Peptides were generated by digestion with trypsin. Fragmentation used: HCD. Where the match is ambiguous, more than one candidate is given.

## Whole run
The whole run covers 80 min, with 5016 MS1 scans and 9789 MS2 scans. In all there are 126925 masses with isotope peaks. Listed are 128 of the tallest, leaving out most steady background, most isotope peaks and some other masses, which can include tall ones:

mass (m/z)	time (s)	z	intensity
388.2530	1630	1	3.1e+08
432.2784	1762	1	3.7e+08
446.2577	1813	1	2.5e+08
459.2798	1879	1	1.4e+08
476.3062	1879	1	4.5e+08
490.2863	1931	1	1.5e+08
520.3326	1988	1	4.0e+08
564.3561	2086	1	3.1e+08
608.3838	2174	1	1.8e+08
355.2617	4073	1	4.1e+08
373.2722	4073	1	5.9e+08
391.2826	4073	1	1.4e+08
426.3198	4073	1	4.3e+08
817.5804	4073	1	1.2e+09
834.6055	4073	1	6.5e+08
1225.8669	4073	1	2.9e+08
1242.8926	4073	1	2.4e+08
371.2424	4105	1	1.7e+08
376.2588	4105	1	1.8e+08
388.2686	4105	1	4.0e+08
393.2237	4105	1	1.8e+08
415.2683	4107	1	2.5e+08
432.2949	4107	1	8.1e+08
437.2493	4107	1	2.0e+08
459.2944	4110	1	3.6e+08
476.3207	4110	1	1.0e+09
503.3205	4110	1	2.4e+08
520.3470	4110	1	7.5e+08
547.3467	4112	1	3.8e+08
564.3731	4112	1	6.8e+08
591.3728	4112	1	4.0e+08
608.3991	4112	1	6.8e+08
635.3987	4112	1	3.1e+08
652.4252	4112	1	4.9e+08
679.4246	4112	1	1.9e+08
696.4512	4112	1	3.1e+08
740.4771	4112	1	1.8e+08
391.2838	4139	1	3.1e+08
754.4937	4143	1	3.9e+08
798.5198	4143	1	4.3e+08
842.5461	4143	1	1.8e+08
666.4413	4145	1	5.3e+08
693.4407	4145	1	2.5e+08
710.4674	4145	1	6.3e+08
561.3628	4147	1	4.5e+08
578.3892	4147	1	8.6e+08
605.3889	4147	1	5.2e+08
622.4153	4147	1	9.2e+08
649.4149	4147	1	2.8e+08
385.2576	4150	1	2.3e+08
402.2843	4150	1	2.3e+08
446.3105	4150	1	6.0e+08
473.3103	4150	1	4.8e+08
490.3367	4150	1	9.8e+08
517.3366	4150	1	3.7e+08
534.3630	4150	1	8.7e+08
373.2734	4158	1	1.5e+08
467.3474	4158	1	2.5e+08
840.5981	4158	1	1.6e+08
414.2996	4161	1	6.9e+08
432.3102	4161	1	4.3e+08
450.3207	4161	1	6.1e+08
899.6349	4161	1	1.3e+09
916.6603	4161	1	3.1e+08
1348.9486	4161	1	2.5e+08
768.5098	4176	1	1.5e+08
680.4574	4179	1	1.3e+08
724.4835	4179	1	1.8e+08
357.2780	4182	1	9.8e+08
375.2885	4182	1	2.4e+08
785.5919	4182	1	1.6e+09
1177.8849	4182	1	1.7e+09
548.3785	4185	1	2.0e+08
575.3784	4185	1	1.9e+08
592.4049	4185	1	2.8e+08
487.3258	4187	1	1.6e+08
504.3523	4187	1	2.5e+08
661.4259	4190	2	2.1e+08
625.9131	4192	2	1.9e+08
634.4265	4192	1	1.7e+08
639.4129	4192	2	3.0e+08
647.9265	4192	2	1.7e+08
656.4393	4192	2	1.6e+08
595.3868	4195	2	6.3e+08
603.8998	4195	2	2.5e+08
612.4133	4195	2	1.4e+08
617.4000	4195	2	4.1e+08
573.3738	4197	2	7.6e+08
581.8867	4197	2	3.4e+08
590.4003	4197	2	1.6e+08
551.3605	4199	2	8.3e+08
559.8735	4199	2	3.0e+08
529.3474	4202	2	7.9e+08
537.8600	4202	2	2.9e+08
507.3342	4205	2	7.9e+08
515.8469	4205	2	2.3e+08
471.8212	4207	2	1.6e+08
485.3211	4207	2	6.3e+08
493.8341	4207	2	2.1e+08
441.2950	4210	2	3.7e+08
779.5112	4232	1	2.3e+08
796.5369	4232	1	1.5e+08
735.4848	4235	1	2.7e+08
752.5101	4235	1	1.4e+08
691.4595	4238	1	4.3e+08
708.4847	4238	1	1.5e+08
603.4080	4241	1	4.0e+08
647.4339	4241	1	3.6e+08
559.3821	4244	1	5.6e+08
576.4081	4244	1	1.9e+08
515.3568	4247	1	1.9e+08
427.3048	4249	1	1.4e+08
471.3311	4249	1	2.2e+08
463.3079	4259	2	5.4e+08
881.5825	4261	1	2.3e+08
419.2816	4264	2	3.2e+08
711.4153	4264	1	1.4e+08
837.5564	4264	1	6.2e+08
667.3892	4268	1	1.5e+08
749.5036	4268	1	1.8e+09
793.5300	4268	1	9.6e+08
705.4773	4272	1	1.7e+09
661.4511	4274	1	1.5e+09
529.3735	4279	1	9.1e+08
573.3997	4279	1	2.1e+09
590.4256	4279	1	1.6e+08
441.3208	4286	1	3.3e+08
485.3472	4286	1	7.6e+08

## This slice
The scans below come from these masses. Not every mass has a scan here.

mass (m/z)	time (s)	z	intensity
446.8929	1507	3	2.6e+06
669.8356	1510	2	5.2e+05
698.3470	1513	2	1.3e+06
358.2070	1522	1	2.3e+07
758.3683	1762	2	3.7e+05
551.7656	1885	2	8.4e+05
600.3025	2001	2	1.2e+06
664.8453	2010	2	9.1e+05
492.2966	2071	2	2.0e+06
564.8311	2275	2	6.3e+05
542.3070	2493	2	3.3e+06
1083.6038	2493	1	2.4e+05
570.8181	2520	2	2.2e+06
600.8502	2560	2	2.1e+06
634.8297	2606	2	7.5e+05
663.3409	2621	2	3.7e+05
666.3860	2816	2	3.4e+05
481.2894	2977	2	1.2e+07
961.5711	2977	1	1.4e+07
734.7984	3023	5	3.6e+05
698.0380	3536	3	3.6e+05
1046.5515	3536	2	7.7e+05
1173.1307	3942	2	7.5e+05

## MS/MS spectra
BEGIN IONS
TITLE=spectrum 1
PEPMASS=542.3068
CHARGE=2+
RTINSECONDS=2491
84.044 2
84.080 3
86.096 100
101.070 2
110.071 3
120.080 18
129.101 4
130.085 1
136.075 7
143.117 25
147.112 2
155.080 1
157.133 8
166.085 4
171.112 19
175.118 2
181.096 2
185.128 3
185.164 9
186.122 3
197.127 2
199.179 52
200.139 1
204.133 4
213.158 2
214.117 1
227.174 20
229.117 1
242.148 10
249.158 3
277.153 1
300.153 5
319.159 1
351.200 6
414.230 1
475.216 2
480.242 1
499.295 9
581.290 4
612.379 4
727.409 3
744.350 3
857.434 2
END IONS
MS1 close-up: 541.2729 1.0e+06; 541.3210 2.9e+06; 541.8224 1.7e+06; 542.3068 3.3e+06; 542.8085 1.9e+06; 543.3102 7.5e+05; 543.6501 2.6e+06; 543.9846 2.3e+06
First choice: LLIYTEFGK
Reliability: very strong, 99%
Explained peaks:
86.096	L/I immonium
199.179	a2+
227.174	b2+
120.080	F immonium
136.075	Y immonium
351.200	y3+
204.133	y2+
129.101	y1-H2O+
581.290	y5+
249.158	IY-CO internal
744.350	y6+
84.080	K-NH3 immonium
186.122	y2-H2O+
147.112	y1+
857.434	y7+
84.044	E-H2O immonium
130.085	y1-NH3+
277.153	IY internal
480.242	y4+

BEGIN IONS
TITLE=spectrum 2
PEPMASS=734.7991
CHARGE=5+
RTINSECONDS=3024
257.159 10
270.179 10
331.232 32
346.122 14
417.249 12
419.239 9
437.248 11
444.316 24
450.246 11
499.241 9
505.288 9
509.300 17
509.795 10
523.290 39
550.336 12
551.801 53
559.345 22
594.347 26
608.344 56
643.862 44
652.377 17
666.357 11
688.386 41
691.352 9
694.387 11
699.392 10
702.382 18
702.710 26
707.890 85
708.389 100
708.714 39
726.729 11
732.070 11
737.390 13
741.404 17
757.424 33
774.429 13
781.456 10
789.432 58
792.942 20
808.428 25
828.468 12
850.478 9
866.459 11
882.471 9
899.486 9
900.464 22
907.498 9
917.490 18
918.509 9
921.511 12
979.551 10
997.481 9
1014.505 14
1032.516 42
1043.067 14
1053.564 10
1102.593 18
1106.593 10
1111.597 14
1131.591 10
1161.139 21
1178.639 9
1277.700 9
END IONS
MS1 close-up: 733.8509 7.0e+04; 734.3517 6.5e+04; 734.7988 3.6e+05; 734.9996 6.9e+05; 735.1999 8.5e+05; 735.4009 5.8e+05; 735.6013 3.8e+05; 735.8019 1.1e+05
First choice: HVTVIGGGLM(+57.02)GAGIAQVAAATGHTVVLVDQTEDILAK
Reliability: very weak, 25%
Close rivals: HVTVIGGGLMGAGIAQVAAATGH(+57.02)TVVLVDQTEDILAK, very weak, 10%
Explained peaks (top candidate):
789.432	y7+
1032.516	y9+
688.386	y6+
331.232	y3+
444.316	y4+
900.464	y8-NH3+
559.345	y5+
917.490	y8+
1111.597	y34+++
1014.505	y9-H2O+
346.122	TED internal
550.336	b5+
437.248	b4+
450.246	y8-H2O++
1131.591	y10+
270.179	VIG internal
419.239	b4-H2O+
899.486	y8-H2O+

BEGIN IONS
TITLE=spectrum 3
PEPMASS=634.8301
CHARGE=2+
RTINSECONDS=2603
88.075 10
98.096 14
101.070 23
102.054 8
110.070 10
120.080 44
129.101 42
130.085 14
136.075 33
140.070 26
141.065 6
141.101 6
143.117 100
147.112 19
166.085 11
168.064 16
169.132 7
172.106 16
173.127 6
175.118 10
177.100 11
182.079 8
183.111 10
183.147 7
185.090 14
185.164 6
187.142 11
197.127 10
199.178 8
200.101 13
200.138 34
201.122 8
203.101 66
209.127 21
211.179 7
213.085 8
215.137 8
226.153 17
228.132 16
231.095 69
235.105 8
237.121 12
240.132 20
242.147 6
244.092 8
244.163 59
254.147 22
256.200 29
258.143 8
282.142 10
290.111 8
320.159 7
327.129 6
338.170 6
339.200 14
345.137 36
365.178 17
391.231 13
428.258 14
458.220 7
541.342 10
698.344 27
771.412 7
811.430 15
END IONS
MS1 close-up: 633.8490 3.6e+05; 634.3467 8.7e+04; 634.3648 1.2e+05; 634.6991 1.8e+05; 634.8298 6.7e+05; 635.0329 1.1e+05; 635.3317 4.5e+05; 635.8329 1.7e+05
First choice: TENLLGSYFPK
Reliability: very strong, 99%
Explained peaks:
231.095	b2+
203.101	a2+
244.163	y2+
120.080	F immonium
129.101	y1-H2O+
345.137	b3+
136.075	Y immonium
698.344	y6+
240.132	LGS-H2O internal
147.112	y1+
226.153	y2-H2O+
811.430	y7+
130.085	y1-NH3+
391.231	y3+
102.054	E immonium
258.143	LGS internal
213.085	b2-H2O+
458.220	b4+
327.129	b3-H2O+

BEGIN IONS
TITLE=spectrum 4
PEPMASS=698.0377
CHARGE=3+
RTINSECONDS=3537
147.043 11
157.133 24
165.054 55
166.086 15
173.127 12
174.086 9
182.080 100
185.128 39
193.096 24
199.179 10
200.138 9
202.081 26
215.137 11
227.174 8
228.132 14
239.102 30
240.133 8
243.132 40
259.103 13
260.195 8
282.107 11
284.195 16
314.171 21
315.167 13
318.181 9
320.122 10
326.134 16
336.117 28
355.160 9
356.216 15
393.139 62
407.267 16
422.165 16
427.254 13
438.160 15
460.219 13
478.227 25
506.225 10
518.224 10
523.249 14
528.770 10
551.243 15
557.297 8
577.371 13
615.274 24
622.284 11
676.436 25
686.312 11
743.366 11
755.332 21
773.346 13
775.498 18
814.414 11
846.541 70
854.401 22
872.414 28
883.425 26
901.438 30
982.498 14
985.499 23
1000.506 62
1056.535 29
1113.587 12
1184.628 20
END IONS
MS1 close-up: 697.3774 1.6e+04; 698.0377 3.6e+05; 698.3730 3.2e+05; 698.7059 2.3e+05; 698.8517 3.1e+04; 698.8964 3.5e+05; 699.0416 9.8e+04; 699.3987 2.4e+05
First choice: KPPTFGDASVIALELLNSGY
Reliability: strong, 90%
Explained peaks:
182.080	y1+
1000.506	b10+
239.102	y2+
901.438	b9+
883.425	b9-H2O+
615.274	PPTFGD internal
314.171	ALE internal
1184.628	b12+
422.165	y4-H2O+
326.134	y3+
284.195	VIA internal
356.216	LEL internal
982.498	b10-H2O+
315.167	LNS internal
427.254	IALE internal
259.103	NSG internal
1113.587	b11+
814.414	b8+
743.366	b7+
320.122	FGD internal
518.224	PTFGD internal
557.297	b11++

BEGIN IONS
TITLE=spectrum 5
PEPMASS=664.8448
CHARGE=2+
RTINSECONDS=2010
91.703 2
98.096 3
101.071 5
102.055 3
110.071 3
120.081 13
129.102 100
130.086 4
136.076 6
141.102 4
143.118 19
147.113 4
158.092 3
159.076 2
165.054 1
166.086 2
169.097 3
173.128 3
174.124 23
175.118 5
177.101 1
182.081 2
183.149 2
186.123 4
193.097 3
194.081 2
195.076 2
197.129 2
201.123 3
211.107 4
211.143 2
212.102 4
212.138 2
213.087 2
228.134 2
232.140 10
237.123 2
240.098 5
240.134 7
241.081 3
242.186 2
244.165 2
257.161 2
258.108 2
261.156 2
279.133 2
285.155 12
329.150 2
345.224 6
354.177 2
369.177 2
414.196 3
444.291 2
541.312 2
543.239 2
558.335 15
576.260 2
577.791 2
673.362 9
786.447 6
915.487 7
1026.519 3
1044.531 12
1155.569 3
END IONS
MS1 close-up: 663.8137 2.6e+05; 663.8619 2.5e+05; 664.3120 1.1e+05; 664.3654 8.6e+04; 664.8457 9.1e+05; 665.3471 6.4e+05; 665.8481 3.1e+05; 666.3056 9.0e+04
First choice: (+57.02)-VQEEIDNVIGR
Reliability: moderate, 75%
Explained peaks:
129.102	a1+
558.335	y5+
1044.531	y9+
285.155	b2+
232.140	y2+
673.362	y6+
915.487	y8+
786.447	y7+
345.224	y3+
175.118	y1+
240.098	QE-H2O internal
101.071	Q immonium
1155.569	y10-NH3+
414.196	b3+
1026.519	y9-H2O+
158.092	y1-NH3+
102.055	E immonium
577.791	y10-H2O++
258.108	QE internal
257.161	a2+
543.239	b4+
444.291	y4+
541.312	y5-NH3+

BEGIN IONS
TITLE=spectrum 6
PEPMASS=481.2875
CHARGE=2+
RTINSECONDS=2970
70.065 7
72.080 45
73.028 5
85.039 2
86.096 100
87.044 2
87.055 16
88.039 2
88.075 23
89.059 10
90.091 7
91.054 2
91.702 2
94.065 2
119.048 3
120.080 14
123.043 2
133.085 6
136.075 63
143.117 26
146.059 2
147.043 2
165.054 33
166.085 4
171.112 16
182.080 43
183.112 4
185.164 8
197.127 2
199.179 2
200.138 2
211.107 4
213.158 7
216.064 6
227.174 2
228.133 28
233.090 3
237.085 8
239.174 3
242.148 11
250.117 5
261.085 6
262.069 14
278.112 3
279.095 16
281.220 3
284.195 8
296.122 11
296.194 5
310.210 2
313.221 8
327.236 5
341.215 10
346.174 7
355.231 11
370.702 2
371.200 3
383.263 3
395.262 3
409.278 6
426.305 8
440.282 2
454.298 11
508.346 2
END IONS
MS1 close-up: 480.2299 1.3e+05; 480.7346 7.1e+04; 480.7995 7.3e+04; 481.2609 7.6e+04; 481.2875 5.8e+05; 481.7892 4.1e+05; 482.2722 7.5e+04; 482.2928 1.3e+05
First choice: VAGLLVLNY
Reliability: very strong, 99%
Explained peaks:
86.096	L/I immonium
136.075	Y immonium
72.080	V immonium
182.080	y1+
228.133	b3+
143.117	a2+
279.095	y2-NH3+
87.055	N immonium
171.112	b2+
242.148	AGL internal
296.122	y2+
355.231	AGLL internal
454.298	b5+
341.215	b4+
313.221	a4+
284.195	GLL internal
185.164	LV-CO internal
426.305	a5+
213.158	LV internal
383.263	GLLV internal
278.112	y2-H2O+
440.282	LVLN internal
227.174	LL internal
199.179	LL-CO internal
200.138	a3+

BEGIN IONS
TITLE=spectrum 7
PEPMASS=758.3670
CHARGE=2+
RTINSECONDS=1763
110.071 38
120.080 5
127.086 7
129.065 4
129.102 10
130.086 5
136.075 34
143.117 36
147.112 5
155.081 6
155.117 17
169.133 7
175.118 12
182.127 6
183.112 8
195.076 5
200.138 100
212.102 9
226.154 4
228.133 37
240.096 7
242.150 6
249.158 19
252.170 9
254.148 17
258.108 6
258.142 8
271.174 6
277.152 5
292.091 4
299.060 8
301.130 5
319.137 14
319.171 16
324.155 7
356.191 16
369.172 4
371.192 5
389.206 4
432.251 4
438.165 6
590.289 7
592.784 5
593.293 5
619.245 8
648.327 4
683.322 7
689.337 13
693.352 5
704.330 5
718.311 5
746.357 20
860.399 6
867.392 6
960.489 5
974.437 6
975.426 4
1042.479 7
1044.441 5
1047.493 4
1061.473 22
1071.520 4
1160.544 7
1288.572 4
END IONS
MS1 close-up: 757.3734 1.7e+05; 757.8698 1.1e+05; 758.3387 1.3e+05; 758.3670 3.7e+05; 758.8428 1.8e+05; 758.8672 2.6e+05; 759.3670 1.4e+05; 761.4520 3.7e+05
First choice: (+57.02)-GIQVSNNGPC(+57.02)LGSR
Reliability: moderate, 70%
Explained peaks:
200.138	a2+
228.133	b2+
1061.473	y10+
746.357	y7+
356.191	b3+
319.171	y3+
689.337	y6+
175.118	y1+
258.142	LGS internal
1160.544	y11+
860.399	y8+
974.437	y9+
1044.441	y10-NH3+
432.251	y4+

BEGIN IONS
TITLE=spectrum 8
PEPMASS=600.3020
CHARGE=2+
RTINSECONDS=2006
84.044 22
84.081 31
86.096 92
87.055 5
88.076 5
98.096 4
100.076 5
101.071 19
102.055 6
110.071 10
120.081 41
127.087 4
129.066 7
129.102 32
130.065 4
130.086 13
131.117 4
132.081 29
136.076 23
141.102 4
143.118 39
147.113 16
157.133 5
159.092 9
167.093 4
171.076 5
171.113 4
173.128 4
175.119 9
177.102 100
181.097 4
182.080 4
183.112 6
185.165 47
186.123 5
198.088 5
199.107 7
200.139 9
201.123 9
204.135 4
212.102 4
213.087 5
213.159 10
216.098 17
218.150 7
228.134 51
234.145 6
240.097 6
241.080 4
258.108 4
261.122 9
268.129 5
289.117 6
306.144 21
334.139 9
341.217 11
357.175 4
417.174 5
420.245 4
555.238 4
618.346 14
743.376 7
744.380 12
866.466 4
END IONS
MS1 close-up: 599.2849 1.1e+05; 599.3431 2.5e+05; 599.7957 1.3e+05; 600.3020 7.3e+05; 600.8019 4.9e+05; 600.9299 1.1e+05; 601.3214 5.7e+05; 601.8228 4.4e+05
First choice: (+57.02)-FETFPTSVSK
Reliability: moderate, 65%
Explained peaks:
177.102	a1+
120.081	F immonium
129.102	y1-H2O+
84.081	K-NH3 immonium
84.044	E-H2O immonium
306.144	a2+
147.113	y1+
618.346	y6+
130.086	y1-NH3+
334.139	b2+
102.055	E immonium
234.145	y2+
417.174	b3-H2O+
866.466	y8+
420.245	y4+

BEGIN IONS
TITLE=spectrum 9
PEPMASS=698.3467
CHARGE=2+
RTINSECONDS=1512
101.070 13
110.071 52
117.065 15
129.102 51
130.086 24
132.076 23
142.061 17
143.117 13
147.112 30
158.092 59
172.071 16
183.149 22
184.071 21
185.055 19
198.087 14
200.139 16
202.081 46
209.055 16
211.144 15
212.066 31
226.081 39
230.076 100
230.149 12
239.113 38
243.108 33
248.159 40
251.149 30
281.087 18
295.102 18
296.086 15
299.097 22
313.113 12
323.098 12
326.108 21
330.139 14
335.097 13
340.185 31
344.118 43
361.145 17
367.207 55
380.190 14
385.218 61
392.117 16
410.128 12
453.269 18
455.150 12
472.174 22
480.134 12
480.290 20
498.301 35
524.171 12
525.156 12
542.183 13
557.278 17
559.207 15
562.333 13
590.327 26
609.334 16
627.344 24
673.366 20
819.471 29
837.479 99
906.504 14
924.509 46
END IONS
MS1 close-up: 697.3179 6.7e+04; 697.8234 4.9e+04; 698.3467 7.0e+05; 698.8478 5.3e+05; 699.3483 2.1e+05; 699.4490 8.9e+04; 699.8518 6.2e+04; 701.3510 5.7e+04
First choice: (+57.02)-GDNQSPIELHTK
Reliability: moderate, 70%
Explained peaks:
230.076	b2+
837.479	y7+
385.218	y3+
367.207	y3-H2O+
110.071	H immonium
129.102	y1-H2O+
202.081	a2+
924.509	y8+
344.118	b3+
248.159	y2+
239.113	HT internal
498.301	y4+
243.108	NQ internal
340.185	PIE internal
212.066	b2-H2O+
251.149	LH internal
147.112	y1+
819.471	y7-H2O+
590.327	PIELH internal
130.086	y1-NH3+
627.344	y5+
183.149	PI-CO internal
472.174	b4+
326.108	b3-H2O+
480.290	y4-H2O+
453.269	PIEL internal
609.334	y5-H2O+
211.144	PI internal
559.207	b5+
906.504	y8-H2O+
330.139	NQS internal
380.190	ELH internal
542.183	b5-NH3+
101.070	Q immonium
455.150	b4-NH3+
230.149	y2-H2O+

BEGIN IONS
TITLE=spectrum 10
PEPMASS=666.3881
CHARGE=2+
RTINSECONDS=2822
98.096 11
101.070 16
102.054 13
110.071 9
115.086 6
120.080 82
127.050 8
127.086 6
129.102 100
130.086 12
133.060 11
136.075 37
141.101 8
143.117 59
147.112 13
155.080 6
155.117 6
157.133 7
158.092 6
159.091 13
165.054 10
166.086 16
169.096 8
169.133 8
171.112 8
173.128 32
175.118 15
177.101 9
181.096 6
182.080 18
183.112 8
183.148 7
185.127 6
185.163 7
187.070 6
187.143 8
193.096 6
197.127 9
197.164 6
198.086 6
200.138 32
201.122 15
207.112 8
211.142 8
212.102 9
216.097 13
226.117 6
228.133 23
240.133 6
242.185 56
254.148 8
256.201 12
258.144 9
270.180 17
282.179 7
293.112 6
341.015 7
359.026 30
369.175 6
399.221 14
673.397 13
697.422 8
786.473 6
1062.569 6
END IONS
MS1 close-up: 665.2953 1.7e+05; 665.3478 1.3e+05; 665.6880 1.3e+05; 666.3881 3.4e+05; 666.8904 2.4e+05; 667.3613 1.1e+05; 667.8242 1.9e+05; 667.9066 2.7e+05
First choice: (+57.02)-VLEFIAVSQLR
Reliability: moderate, 65%
Explained peaks:
129.102	a1+
120.080	F immonium
242.185	a2+
270.180	b2+
101.070	Q immonium
175.118	y1+
399.221	b3+
102.054	E immonium
673.397	y6+
258.144	AVS internal
158.092	y1-NH3+
240.133	AVS-H2O internal
786.473	y7+

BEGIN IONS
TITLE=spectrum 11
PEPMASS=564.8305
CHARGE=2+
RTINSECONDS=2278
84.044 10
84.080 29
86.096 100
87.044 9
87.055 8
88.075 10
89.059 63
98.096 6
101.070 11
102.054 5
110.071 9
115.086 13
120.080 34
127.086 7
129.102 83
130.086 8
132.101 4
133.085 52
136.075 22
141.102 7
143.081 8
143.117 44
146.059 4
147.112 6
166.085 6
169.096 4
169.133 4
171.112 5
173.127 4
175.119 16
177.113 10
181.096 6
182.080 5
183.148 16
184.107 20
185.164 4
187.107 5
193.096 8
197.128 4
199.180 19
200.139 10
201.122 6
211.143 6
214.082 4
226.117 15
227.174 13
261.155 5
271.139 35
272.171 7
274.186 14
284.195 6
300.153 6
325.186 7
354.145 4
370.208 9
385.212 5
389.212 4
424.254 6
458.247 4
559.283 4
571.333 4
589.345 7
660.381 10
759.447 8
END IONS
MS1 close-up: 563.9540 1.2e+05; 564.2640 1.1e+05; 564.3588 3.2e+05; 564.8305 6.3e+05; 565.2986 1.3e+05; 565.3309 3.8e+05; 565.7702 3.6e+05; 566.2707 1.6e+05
First choice: (+57.02)-VNVVAPGFIR
Reliability: moderate, 65%
Explained peaks:
86.096	L/I immonium
129.102	a1+
271.139	b2+
120.080	F immonium
175.119	y1+
226.117	APG internal
660.381	y6+
370.208	b3+
759.447	y7+
87.055	N immonium
589.345	y5+
325.186	VAPG internal

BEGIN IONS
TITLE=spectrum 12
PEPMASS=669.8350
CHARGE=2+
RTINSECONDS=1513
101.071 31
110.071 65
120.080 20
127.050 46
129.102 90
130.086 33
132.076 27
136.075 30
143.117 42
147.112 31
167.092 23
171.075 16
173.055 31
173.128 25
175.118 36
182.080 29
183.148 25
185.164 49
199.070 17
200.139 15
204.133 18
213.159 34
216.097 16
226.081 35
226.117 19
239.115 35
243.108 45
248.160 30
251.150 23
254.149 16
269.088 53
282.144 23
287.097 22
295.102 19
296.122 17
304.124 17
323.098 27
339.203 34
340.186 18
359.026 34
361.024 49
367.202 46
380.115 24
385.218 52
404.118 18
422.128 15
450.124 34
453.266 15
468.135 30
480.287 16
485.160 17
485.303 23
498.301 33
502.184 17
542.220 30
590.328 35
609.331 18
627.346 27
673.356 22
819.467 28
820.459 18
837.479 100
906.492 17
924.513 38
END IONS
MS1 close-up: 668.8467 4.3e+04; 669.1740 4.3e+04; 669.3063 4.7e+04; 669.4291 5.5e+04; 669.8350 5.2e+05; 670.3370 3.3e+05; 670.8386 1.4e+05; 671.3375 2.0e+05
First choice: GDNQSPIELHTK
Reliability: very strong, 99%
Explained peaks:
837.479	y7+
129.102	y1-H2O+
110.071	H immonium
269.088	b3-H2O+
385.218	y3+
924.513	y8+
590.328	PIELH internal
130.086	y1-NH3+
498.301	y4+
173.055	b2+
101.071	Q immonium
147.112	y1+
248.160	y2+
819.467	y7-H2O+
627.346	y5+
287.097	b3+
340.186	PIE internal
820.459	y7-NH3+
609.331	y5-H2O+
502.184	b5+
906.492	y8-H2O+
485.160	b5-NH3+
480.287	y4-H2O+
453.266	PIEL internal

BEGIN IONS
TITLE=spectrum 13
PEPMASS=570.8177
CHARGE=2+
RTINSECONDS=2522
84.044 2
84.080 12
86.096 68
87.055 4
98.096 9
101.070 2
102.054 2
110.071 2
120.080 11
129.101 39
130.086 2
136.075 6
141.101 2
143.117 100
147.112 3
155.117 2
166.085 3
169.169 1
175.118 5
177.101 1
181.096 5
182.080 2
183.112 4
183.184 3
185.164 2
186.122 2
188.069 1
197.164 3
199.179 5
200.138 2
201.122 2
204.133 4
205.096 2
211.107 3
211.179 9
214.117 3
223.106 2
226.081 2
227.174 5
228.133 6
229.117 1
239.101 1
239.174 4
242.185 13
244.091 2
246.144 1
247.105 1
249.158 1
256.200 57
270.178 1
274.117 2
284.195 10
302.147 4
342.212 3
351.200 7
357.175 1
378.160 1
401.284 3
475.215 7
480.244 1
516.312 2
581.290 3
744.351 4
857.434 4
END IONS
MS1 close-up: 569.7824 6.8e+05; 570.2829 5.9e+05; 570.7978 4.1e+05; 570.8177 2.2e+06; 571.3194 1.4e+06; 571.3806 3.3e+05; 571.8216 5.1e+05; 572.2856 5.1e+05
Against scan 1, the neutral mass is about 57.02 Da heavier. Recurring here: that scan's y1+, y2+, y3+, y4+, y5+, y6+ and y7+. Shifted by that mass: scan 1's b2+ to 284.195.
First choice: (+57.02)-LLIYTEFGK
Reliability: moderate, 75%
Explained peaks:
143.117	a1+
86.096	L/I immonium
256.200	a2+
129.101	y1-H2O+
84.080	K-NH3 immonium
120.080	F immonium
284.195	b2+
351.200	y3+
136.075	Y immonium
199.179	LI-CO internal
227.174	LI internal
857.434	y7+
204.133	y2+
744.351	y6+
581.290	y5+
147.112	y1+
84.044	E-H2O immonium
130.086	y1-NH3+
205.096	FG internal
186.122	y2-H2O+
102.054	E immonium
480.244	y4+
177.101	FG-CO internal

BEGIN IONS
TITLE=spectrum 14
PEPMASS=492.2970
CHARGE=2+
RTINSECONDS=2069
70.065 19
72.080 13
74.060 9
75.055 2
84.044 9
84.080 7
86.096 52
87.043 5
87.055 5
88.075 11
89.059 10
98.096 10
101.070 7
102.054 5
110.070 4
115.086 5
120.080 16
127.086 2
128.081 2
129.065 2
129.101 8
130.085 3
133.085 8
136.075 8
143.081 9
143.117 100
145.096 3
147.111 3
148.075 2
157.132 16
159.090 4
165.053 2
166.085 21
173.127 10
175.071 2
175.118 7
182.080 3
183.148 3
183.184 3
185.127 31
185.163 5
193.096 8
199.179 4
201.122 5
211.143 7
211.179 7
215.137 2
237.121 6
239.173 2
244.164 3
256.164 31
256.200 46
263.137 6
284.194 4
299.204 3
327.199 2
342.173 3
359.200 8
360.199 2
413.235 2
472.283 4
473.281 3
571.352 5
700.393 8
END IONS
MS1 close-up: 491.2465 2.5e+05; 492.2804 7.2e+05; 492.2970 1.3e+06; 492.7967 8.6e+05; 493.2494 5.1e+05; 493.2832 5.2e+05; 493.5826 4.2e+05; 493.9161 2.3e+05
First choice: (+57.02)-LLEVIPSR
Reliability: moderate, 65%
Explained peaks:
143.117	a1+
86.096	L/I immonium
256.200	a2+
70.065	P immonium
72.080	V immonium
84.044	E-H2O immonium
700.393	y6+
359.200	y3+
211.143	IP internal
175.118	y1+
571.352	y5+
102.054	E immonium
284.194	b2+
472.283	y4+
183.148	IP-CO internal
342.173	y3-NH3+
413.235	b3+

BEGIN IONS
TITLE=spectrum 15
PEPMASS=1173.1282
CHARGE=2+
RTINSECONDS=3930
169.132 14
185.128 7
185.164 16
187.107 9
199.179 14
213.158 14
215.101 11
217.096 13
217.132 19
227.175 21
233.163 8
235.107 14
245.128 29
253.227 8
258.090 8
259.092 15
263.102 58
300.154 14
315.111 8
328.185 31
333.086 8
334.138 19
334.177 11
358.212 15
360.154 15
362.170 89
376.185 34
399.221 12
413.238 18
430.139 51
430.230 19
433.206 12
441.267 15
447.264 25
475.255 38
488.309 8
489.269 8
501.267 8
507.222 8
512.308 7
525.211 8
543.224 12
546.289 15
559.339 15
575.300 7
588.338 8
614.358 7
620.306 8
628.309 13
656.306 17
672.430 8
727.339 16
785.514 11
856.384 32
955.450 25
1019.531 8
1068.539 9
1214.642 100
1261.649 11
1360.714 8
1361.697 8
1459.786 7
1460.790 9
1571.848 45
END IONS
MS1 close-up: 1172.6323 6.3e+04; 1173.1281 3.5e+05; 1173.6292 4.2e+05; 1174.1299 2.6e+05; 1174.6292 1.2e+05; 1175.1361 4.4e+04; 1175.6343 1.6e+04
First choice: FDVILADPFIPC(+57.02)GDLLAEVLK
Reliability: very strong, 99%
Explained peaks:
1214.642	y11+
362.170	b3+
263.102	b2+
430.139	PC(+57.02)GD internal
1571.848	y14+
475.255	b4+
328.185	DVI internal
413.238	ILAD internal
656.306	PC(+57.02)GDLL internal
441.267	DVIL internal
559.339	y5+
360.154	DPF internal
358.212	PFI internal
300.154	LAD internal
235.107	a2+
543.224	PC(+57.02)GDL internal
399.221	GDLL internal
785.514	y7+
334.177	a3+
672.430	y6+
315.111	PC(+57.02)G internal
588.338	b5+
333.086	C(+57.02)GD internal
488.309	y4+

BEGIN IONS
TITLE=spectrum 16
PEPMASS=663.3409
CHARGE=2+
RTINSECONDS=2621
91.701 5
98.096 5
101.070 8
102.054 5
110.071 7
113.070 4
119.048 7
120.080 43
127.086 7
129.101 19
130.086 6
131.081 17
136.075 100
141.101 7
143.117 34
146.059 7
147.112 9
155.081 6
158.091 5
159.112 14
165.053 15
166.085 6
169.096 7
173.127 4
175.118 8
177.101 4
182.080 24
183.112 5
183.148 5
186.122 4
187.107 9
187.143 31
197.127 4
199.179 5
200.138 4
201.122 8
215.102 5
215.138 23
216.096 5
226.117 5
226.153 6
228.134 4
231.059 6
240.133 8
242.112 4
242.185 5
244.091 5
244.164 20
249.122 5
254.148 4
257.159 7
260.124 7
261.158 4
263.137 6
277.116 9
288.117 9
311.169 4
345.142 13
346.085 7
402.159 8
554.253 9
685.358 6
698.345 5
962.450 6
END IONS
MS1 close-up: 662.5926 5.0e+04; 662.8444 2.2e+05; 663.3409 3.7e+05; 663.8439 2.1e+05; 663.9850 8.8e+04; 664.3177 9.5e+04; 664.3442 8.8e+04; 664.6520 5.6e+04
Relative to scan 3, the neutral mass is about 57.02 Da heavier. Shared peaks include that scan's y1+, y2+ and y6+. Moved by the same mass: scan 3's b2+ to 288.117, b3+ to 402.159.
First choice: (+57.02)-TENLLGSYFPK
Reliability: moderate, 70%
Explained peaks:
136.075	Y immonium
120.080	F immonium
244.164	y2+
129.101	y1-H2O+
131.081	a1+
147.112	y1+
288.117	b2+
402.159	b3+
260.124	a2+
226.153	y2-H2O+
130.086	y1-NH3+
698.345	y6+
102.054	E immonium

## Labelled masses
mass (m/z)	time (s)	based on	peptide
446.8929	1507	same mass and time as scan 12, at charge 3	GDNQSPIELHTK
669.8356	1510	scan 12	GDNQSPIELHTK
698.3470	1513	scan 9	(+57.02)-GDNQSPIELHTK (uncertain)
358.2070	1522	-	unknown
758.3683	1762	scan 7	(+57.02)-GIQVSNNGPC(+57.02)LGSR (uncertain)
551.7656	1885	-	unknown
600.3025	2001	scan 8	(+57.02)-FETFPTSVSK (uncertain)
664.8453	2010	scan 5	(+57.02)-VQEEIDNVIGR (uncertain)
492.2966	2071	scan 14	(+57.02)-LLEVIPSR (uncertain)
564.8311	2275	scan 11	(+57.02)-VNVVAPGFIR (uncertain)
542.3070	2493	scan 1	LLIYTEFGK
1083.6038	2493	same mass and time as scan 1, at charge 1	LLIYTEFGK
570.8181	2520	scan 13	(+57.02)-LLIYTEFGK (uncertain)
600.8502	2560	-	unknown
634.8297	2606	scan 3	TENLLGSYFPK
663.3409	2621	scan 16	(+57.02)-TENLLGSYFPK (uncertain)
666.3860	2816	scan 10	(+57.02)-VLEFIAVSQLR (uncertain)
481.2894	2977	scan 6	VAGLLVLNY
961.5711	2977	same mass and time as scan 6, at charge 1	VAGLLVLNY
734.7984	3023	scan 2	HVTVIGGGLM(+57.02)GAGIAQVAAATGHTVVLVDQTEDILAK (only a guess)
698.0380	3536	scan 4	KPPTFGDASVIALELLNSGY
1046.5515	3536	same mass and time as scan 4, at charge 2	KPPTFGDASVIALELLNSGY
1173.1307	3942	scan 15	FDVILADPFIPC(+57.02)GDLLAEVLK